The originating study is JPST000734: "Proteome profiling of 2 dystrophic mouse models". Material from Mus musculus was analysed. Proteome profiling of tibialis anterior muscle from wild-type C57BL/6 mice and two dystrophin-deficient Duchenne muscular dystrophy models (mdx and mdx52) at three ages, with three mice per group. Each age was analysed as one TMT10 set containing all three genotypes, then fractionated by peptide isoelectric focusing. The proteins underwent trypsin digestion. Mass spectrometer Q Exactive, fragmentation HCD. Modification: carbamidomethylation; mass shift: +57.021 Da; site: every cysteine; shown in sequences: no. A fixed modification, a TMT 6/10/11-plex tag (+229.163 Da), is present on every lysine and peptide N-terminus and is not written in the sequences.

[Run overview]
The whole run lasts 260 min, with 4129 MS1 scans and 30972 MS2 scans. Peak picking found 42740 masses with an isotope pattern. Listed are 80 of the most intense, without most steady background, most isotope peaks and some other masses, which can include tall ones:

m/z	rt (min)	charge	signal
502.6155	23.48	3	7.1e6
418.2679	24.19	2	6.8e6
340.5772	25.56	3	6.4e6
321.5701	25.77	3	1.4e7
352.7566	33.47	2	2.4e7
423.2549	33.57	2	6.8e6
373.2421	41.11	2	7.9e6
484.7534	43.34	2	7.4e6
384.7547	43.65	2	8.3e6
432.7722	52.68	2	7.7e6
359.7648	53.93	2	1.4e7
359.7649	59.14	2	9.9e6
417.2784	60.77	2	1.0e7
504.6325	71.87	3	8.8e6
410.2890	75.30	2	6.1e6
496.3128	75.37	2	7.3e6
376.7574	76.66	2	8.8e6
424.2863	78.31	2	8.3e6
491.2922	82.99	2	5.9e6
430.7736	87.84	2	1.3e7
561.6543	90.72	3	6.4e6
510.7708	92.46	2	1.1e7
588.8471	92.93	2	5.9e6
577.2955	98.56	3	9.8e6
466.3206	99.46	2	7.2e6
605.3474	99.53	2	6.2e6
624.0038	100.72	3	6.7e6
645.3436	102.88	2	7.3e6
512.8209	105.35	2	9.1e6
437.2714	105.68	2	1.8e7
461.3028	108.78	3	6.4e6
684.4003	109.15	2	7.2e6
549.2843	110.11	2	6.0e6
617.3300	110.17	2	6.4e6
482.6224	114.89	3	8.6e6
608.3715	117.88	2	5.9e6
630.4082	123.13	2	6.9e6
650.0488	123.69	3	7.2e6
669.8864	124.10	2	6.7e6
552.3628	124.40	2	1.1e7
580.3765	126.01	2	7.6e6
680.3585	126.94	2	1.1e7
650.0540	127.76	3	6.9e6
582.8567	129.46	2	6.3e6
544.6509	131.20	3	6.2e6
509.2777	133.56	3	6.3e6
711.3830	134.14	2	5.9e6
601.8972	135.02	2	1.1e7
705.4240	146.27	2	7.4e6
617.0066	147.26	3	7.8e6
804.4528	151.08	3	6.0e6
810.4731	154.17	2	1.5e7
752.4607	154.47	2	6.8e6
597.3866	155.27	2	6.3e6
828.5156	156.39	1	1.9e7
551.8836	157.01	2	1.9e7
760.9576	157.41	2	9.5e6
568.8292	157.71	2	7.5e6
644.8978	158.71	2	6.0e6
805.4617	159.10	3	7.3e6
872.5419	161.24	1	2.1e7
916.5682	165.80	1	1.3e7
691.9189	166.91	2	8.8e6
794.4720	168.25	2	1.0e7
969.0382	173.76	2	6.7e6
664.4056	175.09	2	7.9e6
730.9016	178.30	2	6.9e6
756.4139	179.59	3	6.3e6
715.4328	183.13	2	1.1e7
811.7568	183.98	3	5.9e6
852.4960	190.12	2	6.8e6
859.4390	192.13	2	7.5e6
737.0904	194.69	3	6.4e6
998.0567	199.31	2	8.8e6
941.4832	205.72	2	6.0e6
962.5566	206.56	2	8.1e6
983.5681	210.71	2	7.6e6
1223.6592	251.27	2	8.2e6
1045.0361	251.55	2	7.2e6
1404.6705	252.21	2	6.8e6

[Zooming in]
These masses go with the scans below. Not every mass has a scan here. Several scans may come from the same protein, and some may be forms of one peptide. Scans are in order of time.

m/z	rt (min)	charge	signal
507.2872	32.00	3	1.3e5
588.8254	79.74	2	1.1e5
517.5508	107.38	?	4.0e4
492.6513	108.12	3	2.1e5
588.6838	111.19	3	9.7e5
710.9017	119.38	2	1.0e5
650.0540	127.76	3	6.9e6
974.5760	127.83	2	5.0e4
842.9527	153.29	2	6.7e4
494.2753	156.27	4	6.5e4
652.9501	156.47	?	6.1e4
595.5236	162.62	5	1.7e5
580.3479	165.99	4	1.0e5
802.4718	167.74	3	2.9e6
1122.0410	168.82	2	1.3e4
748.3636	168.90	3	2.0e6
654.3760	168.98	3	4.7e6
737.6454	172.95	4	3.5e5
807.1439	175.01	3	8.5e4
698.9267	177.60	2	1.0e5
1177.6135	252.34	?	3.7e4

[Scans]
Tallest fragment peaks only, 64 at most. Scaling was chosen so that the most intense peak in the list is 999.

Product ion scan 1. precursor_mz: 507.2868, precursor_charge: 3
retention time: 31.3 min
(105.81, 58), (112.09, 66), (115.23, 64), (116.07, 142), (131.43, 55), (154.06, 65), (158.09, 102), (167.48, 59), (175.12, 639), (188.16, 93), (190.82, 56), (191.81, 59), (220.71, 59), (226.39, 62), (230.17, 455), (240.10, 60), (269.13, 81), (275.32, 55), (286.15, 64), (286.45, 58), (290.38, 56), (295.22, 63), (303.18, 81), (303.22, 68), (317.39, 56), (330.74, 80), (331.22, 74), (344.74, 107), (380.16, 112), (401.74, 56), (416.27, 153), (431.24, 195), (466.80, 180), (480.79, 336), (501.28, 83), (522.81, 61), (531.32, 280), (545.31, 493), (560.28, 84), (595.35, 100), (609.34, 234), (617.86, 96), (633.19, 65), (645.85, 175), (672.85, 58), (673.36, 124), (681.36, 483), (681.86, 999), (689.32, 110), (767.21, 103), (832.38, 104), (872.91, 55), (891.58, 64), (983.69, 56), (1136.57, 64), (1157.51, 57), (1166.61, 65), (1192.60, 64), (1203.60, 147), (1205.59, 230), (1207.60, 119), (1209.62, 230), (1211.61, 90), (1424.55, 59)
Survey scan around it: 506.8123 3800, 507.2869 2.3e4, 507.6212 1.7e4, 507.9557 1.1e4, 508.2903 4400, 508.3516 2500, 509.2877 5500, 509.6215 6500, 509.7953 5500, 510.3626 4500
Interpreted peaks:
mz,ion
175.12,y1 +R
303.18,y2 +Q
431.24,y3 +Q
560.28,y4 +E
689.32,y5 +E
832.38,y6 +E[+14.0157]
331.22,b1 +T
344.74,b2^2+ +K
416.27,b3^2+ +E[+14.0157]
480.79,b4^2+ +E
545.31,b5^2+ +E
609.34,b6^2+ +Q
158.09,y1-NH3
286.15,y2-NH3
303.22,a1
501.28,p-H2O^3+
112.09,imm. R-NH3
230.17,cleaved tag
Matches: {"TKE[+14.0157]EEQQR": "90%"}

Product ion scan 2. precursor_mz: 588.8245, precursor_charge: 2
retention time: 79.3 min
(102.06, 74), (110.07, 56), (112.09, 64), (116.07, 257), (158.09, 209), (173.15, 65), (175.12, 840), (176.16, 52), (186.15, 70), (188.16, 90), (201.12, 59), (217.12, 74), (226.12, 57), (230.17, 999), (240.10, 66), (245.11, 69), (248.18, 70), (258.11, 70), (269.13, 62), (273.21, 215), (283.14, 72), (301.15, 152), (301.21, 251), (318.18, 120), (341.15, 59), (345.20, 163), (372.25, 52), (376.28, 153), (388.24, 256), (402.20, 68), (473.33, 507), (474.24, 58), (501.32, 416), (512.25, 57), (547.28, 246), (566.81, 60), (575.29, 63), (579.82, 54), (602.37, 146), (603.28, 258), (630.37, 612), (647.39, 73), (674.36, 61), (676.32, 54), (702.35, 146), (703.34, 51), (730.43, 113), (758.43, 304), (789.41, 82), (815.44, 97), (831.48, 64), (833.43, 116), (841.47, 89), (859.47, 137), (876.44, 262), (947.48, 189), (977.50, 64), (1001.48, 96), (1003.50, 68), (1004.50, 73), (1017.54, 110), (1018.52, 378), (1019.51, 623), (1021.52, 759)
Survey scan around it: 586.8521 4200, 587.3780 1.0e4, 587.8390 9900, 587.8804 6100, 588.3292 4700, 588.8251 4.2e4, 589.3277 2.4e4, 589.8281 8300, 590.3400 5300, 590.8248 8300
Interpreted peaks:
mz,ion
175.12,y1 +R
318.18,y2 +E[+14.0157]
547.28,y4 +QT
676.32,y5 +E
789.41,y6 +L
876.44,y7 +S
301.21,b1 +A
388.24,b2 +S
501.32,b3 +L
630.37,b4 +E
758.43,b5 +Q
859.47,b6 +T
158.09,y1-NH3
301.15,y2-NH3
402.20,y3-NH3
841.47,b6-H2O
273.21,a1
473.33,a3
602.37,a4
730.43,a5
831.48,a6
579.82,p-H2O^2+
201.12,SL internal
217.12,TE[+14.0157]-CO internal
240.10,EQ-H2O internal
245.11,TE[+14.0157] internal
258.11,EQ internal
102.06,imm. E
112.09,imm. R-NH3
230.17,cleaved tag
Matches: {"ASLEQTE[+14.0157]R": "90%"}

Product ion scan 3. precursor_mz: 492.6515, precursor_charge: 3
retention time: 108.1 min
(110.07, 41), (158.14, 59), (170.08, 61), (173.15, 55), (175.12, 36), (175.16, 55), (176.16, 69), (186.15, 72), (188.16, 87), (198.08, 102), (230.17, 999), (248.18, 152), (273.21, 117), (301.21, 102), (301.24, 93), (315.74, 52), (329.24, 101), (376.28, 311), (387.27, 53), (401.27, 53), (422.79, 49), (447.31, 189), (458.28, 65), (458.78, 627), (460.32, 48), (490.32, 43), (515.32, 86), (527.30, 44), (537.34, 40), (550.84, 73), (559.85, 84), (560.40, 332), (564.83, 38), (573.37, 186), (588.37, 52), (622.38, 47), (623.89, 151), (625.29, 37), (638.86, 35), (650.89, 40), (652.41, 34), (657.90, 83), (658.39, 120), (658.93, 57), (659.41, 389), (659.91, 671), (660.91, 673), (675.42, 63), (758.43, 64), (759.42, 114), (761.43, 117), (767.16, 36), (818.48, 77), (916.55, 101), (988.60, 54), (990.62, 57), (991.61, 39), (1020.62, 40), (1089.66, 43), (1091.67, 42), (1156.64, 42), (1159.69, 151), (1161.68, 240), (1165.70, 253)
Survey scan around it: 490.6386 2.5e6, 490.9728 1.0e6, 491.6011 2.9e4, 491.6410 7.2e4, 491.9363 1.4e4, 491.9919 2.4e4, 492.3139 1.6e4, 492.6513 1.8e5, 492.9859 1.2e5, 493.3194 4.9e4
Interpreted peaks:
mz,ion
376.28,y1 +K
447.31,y2 +A
560.40,y3 +L
675.42,y4 +D
818.48,y5 +E[+14.0157]
588.37,y6^2+ +K
301.21,b1 +A
401.27,b3^2+ +KE[+14.0157]
916.55,b4 +D
458.78,b4^2+
515.32,b5^2+ +L
550.84,b6^2+ +A
658.39,y4-NH3
273.21,a1
230.17,cleaved tag
Matches: {"AKE[+14.0157]DLAK": "90%"}

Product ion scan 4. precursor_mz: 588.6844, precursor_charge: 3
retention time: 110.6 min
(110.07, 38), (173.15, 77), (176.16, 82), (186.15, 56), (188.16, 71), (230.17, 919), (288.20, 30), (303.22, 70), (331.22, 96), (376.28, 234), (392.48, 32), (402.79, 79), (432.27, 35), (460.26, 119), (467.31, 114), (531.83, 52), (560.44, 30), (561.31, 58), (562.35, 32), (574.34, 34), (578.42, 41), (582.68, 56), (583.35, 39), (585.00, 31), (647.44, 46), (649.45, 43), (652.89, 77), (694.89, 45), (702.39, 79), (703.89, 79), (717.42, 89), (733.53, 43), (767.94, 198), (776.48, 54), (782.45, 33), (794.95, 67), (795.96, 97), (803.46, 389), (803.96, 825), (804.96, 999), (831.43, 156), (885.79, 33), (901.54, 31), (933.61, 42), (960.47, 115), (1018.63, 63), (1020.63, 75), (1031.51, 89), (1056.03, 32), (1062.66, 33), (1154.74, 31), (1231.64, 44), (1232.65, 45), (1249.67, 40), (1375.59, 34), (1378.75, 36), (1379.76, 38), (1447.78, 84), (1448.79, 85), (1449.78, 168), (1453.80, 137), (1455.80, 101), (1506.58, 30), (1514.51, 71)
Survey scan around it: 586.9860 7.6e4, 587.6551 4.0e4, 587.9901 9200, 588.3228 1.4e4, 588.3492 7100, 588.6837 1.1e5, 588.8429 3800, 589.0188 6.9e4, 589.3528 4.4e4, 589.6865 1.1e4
Interpreted peaks:
mz,ion
376.28,y1 +K
733.53,y2 +K
402.79,y3^2+ +A
933.61,y4 +E
467.31,y4^2+
1062.66,y5 +E
531.83,y5^2+
652.89,y7^2+ +EL
717.42,y8^2+ +E
331.22,b1 +T
460.26,b2 +E
702.39,b4 +EL
831.43,b5 +E
960.47,b6 +E
1031.51,b7 +A
694.89,b8^2+ +K
303.22,a1
432.27,a2
561.31,a3
582.68,p-H2O^3+
230.17,cleaved tag
Matches: {"TEELEEAKK": "99%"}

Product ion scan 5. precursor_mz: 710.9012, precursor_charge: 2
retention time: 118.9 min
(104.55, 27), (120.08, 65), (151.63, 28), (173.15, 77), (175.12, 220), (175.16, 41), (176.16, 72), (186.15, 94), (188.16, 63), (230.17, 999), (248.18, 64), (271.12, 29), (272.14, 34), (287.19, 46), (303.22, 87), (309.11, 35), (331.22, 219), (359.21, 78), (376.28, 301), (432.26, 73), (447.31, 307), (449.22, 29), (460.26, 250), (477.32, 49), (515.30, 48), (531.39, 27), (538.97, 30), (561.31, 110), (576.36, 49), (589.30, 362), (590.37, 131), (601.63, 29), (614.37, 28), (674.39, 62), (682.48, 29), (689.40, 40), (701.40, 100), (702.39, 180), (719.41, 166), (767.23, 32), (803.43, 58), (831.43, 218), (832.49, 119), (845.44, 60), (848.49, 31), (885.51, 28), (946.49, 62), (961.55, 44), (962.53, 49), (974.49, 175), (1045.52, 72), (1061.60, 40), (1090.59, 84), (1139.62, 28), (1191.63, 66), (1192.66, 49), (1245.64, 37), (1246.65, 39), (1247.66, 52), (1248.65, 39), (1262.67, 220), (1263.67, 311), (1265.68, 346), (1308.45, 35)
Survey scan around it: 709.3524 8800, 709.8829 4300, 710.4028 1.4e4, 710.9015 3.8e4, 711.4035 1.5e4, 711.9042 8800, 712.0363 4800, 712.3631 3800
Relative to scan 4, the neutral mass is about 343.24 Da lighter. The peaks in common include scan 4's b1, b2, b4, b5 and y1. Moved by the same mass: that scan's y4 to 590.37 (y3 here), y5 to 719.41 (y4 here).
Interpreted peaks:
mz,ion
376.28,y1 +K
447.31,y2 +A
590.37,y3 +E[+14.0157]
719.41,y4 +E
832.49,y5 +L
961.55,y6 +E
1090.59,y7 +E
331.22,b1 +T
460.26,b2 +E
589.30,b3 +E
702.39,b4 +L
831.43,b5 +E
974.49,b6 +E[+14.0157]
1045.52,b7 +A
701.40,y4-H2O
303.22,a1
432.26,a2
561.31,a3
674.39,a4
803.43,a5
946.49,a6
230.17,cleaved tag
Matches: {"TEELEE[+14.0157]AK": "60%", "TEELE[+14.0157]EAK": "30%"}

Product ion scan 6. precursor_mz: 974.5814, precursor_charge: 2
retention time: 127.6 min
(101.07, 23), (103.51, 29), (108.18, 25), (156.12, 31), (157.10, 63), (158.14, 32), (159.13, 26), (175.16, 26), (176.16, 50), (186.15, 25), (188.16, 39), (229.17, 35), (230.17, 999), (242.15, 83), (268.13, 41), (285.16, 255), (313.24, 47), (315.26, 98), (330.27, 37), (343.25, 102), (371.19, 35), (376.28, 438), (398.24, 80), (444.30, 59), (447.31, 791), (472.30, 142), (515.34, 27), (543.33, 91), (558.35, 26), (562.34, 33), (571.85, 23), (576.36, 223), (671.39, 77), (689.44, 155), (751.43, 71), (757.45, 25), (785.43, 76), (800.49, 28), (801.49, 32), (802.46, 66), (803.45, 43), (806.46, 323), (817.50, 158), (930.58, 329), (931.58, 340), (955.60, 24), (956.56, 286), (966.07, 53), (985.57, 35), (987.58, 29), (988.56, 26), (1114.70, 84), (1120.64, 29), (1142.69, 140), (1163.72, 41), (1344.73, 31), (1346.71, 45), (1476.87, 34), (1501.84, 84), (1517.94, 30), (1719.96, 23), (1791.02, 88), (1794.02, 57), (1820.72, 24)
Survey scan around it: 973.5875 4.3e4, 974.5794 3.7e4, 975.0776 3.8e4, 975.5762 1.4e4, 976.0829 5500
Interpreted peaks:
mz,ion
376.28,y1 +K
447.31,y2 +A
562.34,y3 +D
806.46,y5 +PF
1163.72,y6 +K
1476.87,y9 +AQN
803.45,y10^2+ +E
343.25,b1 +I
472.30,b2 +E
543.33,b3 +A
671.39,b4 +Q
785.43,b5 +N
1142.69,b6 +K
571.85,b6^2+
1501.84,b9 +PFD
751.43,b9^2+
315.26,a1
444.30,a2
515.34,a3
757.45,a5
1114.70,a6
966.07,p-NH3^2+
101.07,imm. Q
230.17,cleaved tag
Matches: {"IEAQNKPFDAK": "99%"}

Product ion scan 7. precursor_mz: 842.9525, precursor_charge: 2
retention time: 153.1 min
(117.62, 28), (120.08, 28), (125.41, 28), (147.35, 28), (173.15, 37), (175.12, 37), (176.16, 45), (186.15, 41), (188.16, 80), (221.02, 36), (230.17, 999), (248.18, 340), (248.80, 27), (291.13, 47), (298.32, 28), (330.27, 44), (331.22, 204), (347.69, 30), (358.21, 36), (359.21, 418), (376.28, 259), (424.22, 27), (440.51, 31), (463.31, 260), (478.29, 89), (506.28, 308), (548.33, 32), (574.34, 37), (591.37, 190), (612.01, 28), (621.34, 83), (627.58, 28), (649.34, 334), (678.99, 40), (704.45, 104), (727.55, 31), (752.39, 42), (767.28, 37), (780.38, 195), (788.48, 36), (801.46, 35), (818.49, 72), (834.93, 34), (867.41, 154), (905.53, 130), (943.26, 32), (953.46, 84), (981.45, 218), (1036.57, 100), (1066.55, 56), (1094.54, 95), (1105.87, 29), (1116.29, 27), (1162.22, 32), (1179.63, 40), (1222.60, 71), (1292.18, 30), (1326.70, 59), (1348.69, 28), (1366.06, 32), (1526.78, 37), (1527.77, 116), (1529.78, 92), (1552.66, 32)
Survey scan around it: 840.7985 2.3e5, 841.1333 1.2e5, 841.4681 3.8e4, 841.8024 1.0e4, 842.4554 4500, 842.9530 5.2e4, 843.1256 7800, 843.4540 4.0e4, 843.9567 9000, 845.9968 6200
Interpreted peaks:
mz,ion
376.28,y1 +K
463.31,y2 +S
591.37,y3 +Q
704.45,y4 +L
818.49,y5 +N
905.53,y6 +S
1036.57,y7 +M
1179.63,y8 +E[+14.0157]
1326.70,y9 +F
359.21,b1 +E
506.28,b2 +F
649.34,b3 +E[+14.0157]
780.38,b4 +M
867.41,b5 +S
981.45,b6 +N
1094.54,b7 +L
1222.60,b8 +Q
574.34,y3-NH3
801.46,y5-NH3
331.22,a1
478.29,a2
621.34,a3
752.39,a4
953.46,a6
1066.55,a7
291.13,FE[+14.0157] internal
120.08,imm. F
230.17,cleaved tag
Matches: {"EFE[+14.0157]MSNLQSK": "90%"}

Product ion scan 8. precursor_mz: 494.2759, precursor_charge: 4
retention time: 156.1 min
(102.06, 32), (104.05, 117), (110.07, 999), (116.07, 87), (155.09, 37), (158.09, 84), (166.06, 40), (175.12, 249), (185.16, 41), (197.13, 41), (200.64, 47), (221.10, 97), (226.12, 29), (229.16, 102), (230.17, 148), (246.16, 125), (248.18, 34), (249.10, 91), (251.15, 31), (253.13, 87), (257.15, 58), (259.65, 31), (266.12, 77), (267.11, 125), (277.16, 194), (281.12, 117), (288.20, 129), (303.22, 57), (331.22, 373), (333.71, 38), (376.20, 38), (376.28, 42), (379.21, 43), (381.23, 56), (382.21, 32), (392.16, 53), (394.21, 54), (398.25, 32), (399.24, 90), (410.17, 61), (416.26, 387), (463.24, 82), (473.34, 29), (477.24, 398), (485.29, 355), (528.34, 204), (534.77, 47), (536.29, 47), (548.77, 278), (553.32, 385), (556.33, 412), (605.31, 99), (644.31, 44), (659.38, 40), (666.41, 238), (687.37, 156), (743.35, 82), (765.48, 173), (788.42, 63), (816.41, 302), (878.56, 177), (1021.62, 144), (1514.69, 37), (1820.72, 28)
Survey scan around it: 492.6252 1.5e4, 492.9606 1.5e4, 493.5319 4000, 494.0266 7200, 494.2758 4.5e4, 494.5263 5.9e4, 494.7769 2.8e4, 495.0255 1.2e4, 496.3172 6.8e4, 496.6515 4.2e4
Interpreted peaks:
mz,ion
175.12,y1 +R
288.20,y2 +L
416.26,y3 +Q
553.32,y4 +H
277.16,y4^2+
666.41,y5 +L
333.71,y5^2+
765.48,y6 +V
878.56,y7 +L
1021.62,y8 +E[+14.0157]
331.22,b1 +T
485.29,b3 +PG
556.33,b4 +A
687.37,b5 +M
816.41,b6 +E
477.24,b7^2+ +H
548.77,b8^2+ +E[+14.0157]
605.31,b9^2+ +L
158.09,y1-NH3
398.25,y3-H2O
399.24,y3-NH3
536.29,y4-NH3
303.22,a1
528.34,a4
659.38,a5
788.42,a6
226.12,PGA internal
229.16,E[+14.0157]L-CO internal
249.10,EH-H2O internal
251.15,LH internal
253.13,HE[+14.0157]-CO internal
257.15,E[+14.0157]L internal
266.12,HQ internal
267.11,EH internal
281.12,HE[+14.0157] internal
376.20,HE[+14.0157]L-H2O internal
379.21,LHQ internal
392.16,EHE[+14.0157]-H2O internal
394.21,HE[+14.0157]L internal
410.17,EHE[+14.0157] internal
102.06,imm. E
104.05,imm. M
110.07,imm. H
230.17,cleaved tag
Matches: {"TPGAMEHE[+14.0157]LVLHQLR": "90%"}

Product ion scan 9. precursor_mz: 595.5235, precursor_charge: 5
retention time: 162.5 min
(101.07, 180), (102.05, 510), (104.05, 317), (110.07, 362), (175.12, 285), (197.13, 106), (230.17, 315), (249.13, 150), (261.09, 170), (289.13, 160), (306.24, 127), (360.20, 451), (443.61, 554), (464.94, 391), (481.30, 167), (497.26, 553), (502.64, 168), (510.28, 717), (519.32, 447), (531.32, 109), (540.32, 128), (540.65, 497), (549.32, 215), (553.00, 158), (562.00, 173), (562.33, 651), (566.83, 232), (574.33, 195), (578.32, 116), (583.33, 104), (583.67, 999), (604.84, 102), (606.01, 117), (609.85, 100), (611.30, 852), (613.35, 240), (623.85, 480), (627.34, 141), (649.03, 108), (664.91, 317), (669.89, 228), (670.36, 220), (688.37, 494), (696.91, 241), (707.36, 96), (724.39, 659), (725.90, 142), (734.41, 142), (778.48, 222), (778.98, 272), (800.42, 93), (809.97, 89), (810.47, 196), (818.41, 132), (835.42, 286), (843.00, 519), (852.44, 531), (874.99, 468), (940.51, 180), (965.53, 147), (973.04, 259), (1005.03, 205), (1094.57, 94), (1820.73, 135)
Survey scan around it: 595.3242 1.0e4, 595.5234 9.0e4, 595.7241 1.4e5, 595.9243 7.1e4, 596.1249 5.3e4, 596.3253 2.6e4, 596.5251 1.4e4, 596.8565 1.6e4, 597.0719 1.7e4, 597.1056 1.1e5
Interpreted peaks:
mz,ion
175.12,y1 +R
360.20,y3 +AN
497.26,y4 +H
249.13,y4^2+
611.30,y5 +N
724.39,y6 +L
852.44,y7 +Q
965.53,y8 +I
1094.57,y9 +E
696.91,b6^2+
464.94,b6^3+
502.64,b7^3+ +L
810.47,b8^2+ +N
540.65,b8^3+
874.99,b9^2+ +E
583.67,b9^3+
940.51,b10^2+ +M
627.34,b10^3+
1005.03,b11^2+ +E
670.36,b11^3+
707.36,y6-NH3
835.42,y7-NH3
261.09,EM internal
101.07,imm. Q
102.05,imm. E
104.05,imm. M
110.07,imm. H
230.17,cleaved tag
Matches: {"KKM[+15.9949]EGDLNEMEIQLNHANR": "99%"}

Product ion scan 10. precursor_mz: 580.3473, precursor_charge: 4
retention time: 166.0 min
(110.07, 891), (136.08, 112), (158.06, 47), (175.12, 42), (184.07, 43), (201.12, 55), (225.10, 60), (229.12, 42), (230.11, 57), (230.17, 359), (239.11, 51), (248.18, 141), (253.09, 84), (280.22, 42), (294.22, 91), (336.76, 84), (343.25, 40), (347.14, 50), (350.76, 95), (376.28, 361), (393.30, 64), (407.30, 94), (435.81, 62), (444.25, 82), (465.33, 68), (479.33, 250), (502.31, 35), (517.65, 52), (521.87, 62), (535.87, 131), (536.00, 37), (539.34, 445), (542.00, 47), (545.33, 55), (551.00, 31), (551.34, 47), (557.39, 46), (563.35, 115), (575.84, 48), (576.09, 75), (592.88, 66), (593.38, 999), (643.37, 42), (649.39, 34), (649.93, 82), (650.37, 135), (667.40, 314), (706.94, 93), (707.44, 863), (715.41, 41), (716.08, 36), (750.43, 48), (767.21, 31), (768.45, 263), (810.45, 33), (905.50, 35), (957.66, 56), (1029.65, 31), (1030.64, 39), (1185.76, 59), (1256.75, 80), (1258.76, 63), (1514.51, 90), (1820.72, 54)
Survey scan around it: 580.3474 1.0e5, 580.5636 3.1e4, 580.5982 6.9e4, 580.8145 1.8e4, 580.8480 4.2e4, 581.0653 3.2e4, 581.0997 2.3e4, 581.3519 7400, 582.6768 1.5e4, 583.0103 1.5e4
Interpreted peaks:
mz,ion
376.28,y1 +K
539.34,y2 +Y
667.40,y3 +Q
768.45,y4 +T
905.50,y5 +H
294.22,b1^2+ +K
350.76,b2^2+ +L
407.30,b3^2+ +L
435.81,b4^2+ +G
957.66,b5 +S
479.33,b5^2+
535.87,b6^2+ +I
1185.76,b7 +D
593.38,b7^2+
649.93,b8^2+ +I
707.44,b9^2+ +D
517.65,b10^3+ +H
551.34,b11^3+ +T
649.39,y3-H2O
650.37,y3-NH3
750.43,y4-H2O
444.25,y5-H2O^2+
575.84,p-H2O^4+
576.09,p-NH3^4+
201.12,SI internal
225.10,DH-CO internal
229.12,ID internal
230.11,TQ internal
239.11,HT internal
253.09,DH internal
110.07,imm. H
136.08,imm. Y
230.17,cleaved tag
Matches: {"KLLGSIDIDHTQYK": "99%"}

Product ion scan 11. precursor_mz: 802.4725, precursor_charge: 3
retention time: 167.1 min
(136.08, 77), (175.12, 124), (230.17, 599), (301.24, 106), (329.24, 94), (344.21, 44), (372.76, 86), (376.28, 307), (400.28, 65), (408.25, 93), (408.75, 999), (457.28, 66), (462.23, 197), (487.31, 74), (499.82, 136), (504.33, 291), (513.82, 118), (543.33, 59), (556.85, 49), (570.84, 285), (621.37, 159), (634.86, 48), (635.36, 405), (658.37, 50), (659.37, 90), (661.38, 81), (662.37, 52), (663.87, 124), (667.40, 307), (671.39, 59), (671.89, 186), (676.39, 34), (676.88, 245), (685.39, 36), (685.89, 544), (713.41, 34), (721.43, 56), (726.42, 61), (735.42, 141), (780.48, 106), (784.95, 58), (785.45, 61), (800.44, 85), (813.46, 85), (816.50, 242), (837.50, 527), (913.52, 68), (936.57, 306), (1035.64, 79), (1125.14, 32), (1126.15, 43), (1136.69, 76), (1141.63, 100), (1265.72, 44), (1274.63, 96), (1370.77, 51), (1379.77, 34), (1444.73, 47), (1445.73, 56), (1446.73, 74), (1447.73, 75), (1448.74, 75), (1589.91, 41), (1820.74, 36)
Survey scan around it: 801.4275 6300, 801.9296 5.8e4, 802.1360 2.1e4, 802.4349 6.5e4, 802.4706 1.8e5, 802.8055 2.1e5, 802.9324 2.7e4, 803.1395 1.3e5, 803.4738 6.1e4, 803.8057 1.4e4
Interpreted peaks:
mz,ion
376.28,y1 +K
504.33,y2 +Q
667.40,y3 +Y
780.48,y4 +L
837.50,y5 +G
936.57,y6 +V
1035.64,y7 +V
1136.69,y8 +T
1265.72,y9 +E
1379.77,y10 +N
1589.91,y12 +PL
344.21,b1 +N
816.50,b3 +KD
408.75,b3^2+
457.28,b4^2+ +P
513.82,b5^2+ +L
570.84,b6^2+ +N
635.36,b7^2+ +E
1370.77,b8 +T
685.89,b8^2+
735.42,b9^2+ +V
784.95,b10^2+ +V
813.46,b11^2+ +G
487.31,y2-NH3
676.88,b8-H2O^2+
726.42,b9-H2O^2+
136.08,imm. Y
230.17,cleaved tag
785.45,b10^2+ isotope
Matches: {"NKDPLNETVVGLYQK": "99%"}
Probably co-isolated: IAEQELLDASER (2+), giving y1 175.12, y4 462.23, b3 543.33, b4 671.39, b5 800.44, b6 913.52, b8 1141.63

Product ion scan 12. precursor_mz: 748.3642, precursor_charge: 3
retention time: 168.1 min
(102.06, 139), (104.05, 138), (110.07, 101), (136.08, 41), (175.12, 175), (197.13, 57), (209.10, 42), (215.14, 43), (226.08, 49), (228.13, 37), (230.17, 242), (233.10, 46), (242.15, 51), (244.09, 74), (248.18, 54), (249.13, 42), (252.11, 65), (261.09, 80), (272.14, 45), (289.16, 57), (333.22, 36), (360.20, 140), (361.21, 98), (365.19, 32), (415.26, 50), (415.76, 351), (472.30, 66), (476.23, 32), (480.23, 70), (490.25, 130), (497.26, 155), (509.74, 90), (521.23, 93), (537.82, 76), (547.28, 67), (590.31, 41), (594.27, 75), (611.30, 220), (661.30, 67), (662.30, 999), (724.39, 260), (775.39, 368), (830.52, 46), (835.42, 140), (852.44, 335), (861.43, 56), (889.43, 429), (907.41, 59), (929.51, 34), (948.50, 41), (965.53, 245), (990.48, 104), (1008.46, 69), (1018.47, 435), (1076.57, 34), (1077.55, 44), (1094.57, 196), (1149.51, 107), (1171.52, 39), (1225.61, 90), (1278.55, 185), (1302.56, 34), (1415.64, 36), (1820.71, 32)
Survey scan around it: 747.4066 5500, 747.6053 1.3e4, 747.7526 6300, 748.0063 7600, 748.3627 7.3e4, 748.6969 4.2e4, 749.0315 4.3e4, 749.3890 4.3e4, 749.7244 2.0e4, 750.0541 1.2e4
Relative to scan 9, the neutral mass is about 730.51 Da lighter. The peaks in common include that scan's y3, y4, y4^2+, y5, y6, y7, y8 and y9.
Interpreted peaks:
mz,ion
175.12,y1 +R
289.16,y2 +N
360.20,y3 +A
497.26,y4 +H
249.13,y4^2+
611.30,y5 +N
724.39,y6 +L
852.44,y7 +Q
965.53,y8 +I
1094.57,y9 +E
1225.61,y10 +M
361.21,b1 +M
490.25,b2 +E
547.28,b3 +G
662.30,b4 +D
775.39,b5 +L
889.43,b6 +N
1018.47,b7 +E
1149.51,b8 +M
1278.55,b9 +E
272.14,y2-NH3
480.23,y4-NH3
594.27,y5-NH3
835.42,y7-NH3
948.50,y8-NH3
1076.57,y9-H2O
1077.55,y9-NH3
333.22,a1
861.43,a6
990.48,a7
209.10,HA internal
226.08,NE-H2O internal
228.13,LN internal
233.10,EM-CO internal
242.15,IQ internal
244.09,NE internal
252.11,NH internal
261.09,EM internal
365.19,LNH internal
102.06,imm. E
104.05,imm. M
110.07,imm. H
230.17,cleaved tag
Matches: {"MEGDLNEMEIQLNHANR": "99%"}

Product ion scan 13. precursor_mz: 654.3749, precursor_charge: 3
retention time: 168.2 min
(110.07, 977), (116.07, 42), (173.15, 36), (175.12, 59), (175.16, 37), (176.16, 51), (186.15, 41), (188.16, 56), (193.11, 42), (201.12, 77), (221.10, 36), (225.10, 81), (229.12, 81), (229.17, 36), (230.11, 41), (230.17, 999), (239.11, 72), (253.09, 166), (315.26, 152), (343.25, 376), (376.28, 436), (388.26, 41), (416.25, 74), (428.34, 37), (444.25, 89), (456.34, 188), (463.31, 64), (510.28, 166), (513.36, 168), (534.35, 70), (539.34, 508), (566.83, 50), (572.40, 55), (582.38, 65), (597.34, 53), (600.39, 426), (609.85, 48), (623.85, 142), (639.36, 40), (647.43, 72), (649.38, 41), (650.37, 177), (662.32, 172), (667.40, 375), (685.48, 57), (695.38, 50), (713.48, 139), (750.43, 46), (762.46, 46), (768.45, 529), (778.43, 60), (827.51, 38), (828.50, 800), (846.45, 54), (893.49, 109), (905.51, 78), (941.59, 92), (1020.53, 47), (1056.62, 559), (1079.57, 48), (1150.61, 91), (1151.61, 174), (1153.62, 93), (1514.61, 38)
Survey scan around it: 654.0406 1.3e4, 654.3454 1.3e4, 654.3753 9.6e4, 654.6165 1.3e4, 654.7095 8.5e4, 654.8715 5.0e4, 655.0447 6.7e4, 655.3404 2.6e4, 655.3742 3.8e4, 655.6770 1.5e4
Relative to scan 10, this peptide measures about 357.26 Da lighter. Shared peaks include scan 10's y1, y2, y3, y4 and y5. Moved by the same mass: that scan's b5 to 600.39 (b4 here), b7 to 828.50 (b6 here).
Interpreted peaks:
mz,ion
376.28,y1 +K
539.34,y2 +Y
667.40,y3 +Q
768.45,y4 +T
905.51,y5 +H
1020.53,y6 +D
343.25,b1 +L
456.34,b2 +L
513.36,b3 +G
600.39,b4 +S
713.48,b5 +I
828.50,b6 +D
941.59,b7 +I
1056.62,b8 +D
597.34,b9^2+ +H
649.38,y3-H2O
650.37,y3-NH3
750.43,y4-H2O
444.25,y5-H2O^2+
582.38,b4-H2O
315.26,a1
428.34,a2
572.40,a4
685.48,a5
201.12,SI internal
221.10,HT-H2O internal
225.10,DH-CO internal
229.12,ID internal
230.11,TQ internal
239.11,HT internal
253.09,DH internal
110.07,imm. H
230.17,cleaved tag
Matches: {"LLGSIDIDHTQYK": "99%"}

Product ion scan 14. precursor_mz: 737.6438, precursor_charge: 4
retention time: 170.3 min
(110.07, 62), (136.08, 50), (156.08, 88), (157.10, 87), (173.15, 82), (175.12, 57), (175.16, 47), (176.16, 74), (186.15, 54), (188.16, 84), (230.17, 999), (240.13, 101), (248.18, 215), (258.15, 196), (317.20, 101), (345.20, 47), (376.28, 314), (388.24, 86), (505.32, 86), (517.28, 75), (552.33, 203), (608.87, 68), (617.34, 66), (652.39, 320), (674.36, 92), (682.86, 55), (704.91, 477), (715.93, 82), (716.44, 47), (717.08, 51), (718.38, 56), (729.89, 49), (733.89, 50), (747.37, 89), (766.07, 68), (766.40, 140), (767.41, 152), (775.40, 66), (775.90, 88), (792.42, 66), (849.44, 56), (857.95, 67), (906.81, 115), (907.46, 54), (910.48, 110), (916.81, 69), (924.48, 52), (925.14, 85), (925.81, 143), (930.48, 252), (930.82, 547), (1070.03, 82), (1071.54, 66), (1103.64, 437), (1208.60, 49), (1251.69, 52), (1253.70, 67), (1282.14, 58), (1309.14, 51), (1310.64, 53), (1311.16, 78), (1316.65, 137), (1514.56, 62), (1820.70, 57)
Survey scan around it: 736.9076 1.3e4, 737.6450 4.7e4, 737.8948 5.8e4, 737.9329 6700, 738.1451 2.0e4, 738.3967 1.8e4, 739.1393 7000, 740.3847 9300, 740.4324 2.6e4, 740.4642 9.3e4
Interpreted peaks:
mz,ion
376.28,y1 +K
505.32,y2 +E
652.39,y3 +F
767.41,y4 +D
910.48,y5 +E[+14.0157]
792.42,y9^2+
857.95,y10^2+ +M
317.20,b1 +S
388.24,b2 +A
517.28,b3 +E
747.37,b5 +TE
617.34,b7^2+ +KE
682.86,b8^2+ +M
718.38,b9^2+ +A
775.40,b10^2+ +N
766.07,b14^3+
849.44,y10-NH3^2+
766.40,b10-H2O^2+
230.17,cleaved tag
775.90,b10^2+ isotope
Matches: {"SAETEKEMANMKE[+14.0157]DFEK": "45%", "SAETEKEMANMKEEFEK": "45%"}

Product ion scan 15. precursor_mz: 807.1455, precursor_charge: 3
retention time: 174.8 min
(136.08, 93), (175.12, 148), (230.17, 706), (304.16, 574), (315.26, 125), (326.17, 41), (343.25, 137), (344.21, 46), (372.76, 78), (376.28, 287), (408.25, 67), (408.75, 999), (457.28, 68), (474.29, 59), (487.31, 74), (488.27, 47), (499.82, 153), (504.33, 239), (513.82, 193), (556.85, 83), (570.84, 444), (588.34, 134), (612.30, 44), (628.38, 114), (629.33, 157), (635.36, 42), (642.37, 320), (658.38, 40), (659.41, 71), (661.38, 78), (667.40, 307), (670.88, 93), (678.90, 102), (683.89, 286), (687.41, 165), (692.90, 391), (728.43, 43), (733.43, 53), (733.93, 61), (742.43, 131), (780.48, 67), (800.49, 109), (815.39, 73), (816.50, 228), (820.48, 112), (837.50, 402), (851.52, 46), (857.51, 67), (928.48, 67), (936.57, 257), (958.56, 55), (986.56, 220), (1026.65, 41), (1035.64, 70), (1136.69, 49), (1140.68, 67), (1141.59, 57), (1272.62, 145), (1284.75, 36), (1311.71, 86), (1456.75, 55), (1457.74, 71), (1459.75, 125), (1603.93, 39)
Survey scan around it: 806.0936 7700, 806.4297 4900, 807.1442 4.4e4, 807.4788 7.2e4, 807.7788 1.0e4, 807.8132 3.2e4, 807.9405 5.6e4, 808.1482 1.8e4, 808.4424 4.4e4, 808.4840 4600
Compared with scan 11, this peptide measures about 14.02 Da heavier. Shared peaks include that scan's y1, y2, y3, y4, y5, y6, y7 and y8. Moved by the same mass, divided by the ion's charge: that scan's b7^2+ to 642.37, b8^2+ to 692.90, b9^2+ to 742.43, b11^2+ to 820.48, y12 to 1603.93.
Interpreted peaks:
mz,ion
376.28,y1 +K
504.33,y2 +Q
667.40,y3 +Y
780.48,y4 +L
837.50,y5 +G
936.57,y6 +V
1035.64,y7 +V
1136.69,y8 +T
1603.93,y12
344.21,b1 +N
816.50,b3 +KD
408.75,b3^2+
457.28,b4^2+ +P
513.82,b5^2+ +L
1140.68,b6 +N
570.84,b6^2+
642.37,b7^2+ +E[+14.0157]
692.90,b8^2+ +T
742.43,b9^2+ +V
820.48,b11^2+ +VG
958.56,b13^2+ +LY
487.31,y2-NH3
683.89,b8-H2O^2+
733.43,b9-H2O^2+
326.17,DPL internal
136.08,imm. Y
230.17,cleaved tag
733.93,b9-H2O^2+ isotope
Matches: {"NKDPLNE[+14.0157]TVVGLYQK": "90%"}

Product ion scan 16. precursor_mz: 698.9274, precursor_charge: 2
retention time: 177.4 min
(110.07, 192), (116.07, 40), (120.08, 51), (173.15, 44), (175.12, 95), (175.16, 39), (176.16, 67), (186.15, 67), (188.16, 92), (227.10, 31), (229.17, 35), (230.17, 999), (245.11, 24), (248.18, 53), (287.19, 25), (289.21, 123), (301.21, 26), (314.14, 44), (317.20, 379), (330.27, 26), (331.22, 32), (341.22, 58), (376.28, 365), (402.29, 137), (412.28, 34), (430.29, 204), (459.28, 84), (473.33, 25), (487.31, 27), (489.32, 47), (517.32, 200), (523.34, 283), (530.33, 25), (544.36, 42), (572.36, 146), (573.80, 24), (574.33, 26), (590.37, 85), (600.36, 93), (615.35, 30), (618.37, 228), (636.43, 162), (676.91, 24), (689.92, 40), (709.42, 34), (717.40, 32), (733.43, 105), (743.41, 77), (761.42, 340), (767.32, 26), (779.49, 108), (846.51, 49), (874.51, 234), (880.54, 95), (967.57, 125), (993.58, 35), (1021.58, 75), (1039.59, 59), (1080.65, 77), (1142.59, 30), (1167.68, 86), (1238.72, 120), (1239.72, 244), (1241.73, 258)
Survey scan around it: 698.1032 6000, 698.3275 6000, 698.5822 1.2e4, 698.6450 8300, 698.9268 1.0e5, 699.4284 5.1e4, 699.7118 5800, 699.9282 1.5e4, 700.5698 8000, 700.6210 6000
Interpreted peaks:
mz,ion
376.28,y1 +K
523.34,y2 +F
636.43,y3 +L
779.49,y4 +E[+14.0157]
880.54,y5 +T
967.57,y6 +S
1080.65,y7 +L
317.20,b1 +S
430.29,b2 +L
517.32,b3 +S
618.37,b4 +T
761.42,b5 +E[+14.0157]
874.51,b6 +L
1021.58,b7 +F
412.28,b2-H2O
600.36,b4-H2O
743.41,b5-H2O
289.21,a1
402.29,a2
489.32,a3
590.37,a4
733.43,a5
846.51,a6
993.58,a7
689.92,p-H2O^2+
227.10,TE[+14.0157]-H2O internal
245.11,TE[+14.0157] internal
120.08,imm. F
230.17,cleaved tag
Matches: {"SLSTE[+14.0157]LFK": "45%", "SLSTE[+14.0157]IFK": "45%"}

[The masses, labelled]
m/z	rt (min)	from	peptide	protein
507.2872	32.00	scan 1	TKE[+14.0157]EEQQR	Myh4 (or a close relative)
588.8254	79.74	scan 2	ASLEQTE[+14.0157]R	Myh4
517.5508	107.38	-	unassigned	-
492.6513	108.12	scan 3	AKE[+14.0157]DLAK	Myh4 (or a close relative)
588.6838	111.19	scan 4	TEELEEAKK	Myh4 (or a close relative)
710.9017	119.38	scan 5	TEELEE[+14.0157]AK (site uncertain)	Myh4 (or a close relative)
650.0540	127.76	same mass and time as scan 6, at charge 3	IEAQNKPFDAK	Myh4 (or a close relative)
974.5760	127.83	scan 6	IEAQNKPFDAK	Myh4 (or a close relative)
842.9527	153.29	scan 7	EFE[+14.0157]MSNLQSK	Myh4 (or a close relative)
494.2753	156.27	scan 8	TPGAMEHE[+14.0157]LVLHQLR	Myh4 (or a close relative)
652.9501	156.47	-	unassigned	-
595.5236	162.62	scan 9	KKM[+15.9949]EGDLNEMEIQLNHANR	Myh4 (or a close relative)
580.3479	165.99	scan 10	KLLGSIDIDHTQYK	Myh4 (or a close relative)
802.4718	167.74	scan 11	NKDPLNETVVGLYQK	Myh4 (or a close relative)
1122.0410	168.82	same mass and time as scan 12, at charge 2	MEGDLNEMEIQLNHANR	Myh4 (or a close relative)
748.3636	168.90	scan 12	MEGDLNEMEIQLNHANR	Myh4 (or a close relative)
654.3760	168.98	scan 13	LLGSIDIDHTQYK	Myh4 (or a close relative)
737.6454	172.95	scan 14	SAETEKEMANMKE[+14.0157]DFEK (only a guess)	Myh4, if the peptide is right
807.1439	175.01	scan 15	NKDPLNE[+14.0157]TVVGLYQK	Myh4 (or a close relative)
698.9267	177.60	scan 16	SLSTE[+14.0157]LFK (I or L uncertain)	Myh4 (or a close relative)
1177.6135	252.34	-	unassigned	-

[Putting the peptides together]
- Scans 1, 2, 3, 4, 5, 6, 7, 8, 9, 10, 11, 12, 13, 15 and 16: 14 peptides of Myosin-4 (Myh4, Q5SX39). These scans cover residues 25-35, 600-614, 684-698, 748-761, 863-869, 1088-1097, 1265-1272, 1387-1395, 1480-1487, 1620-1638 and 1694-1701 of its 1939 residues. 13 of the peptides could also come from a close relative. Scan 14 may belong here too.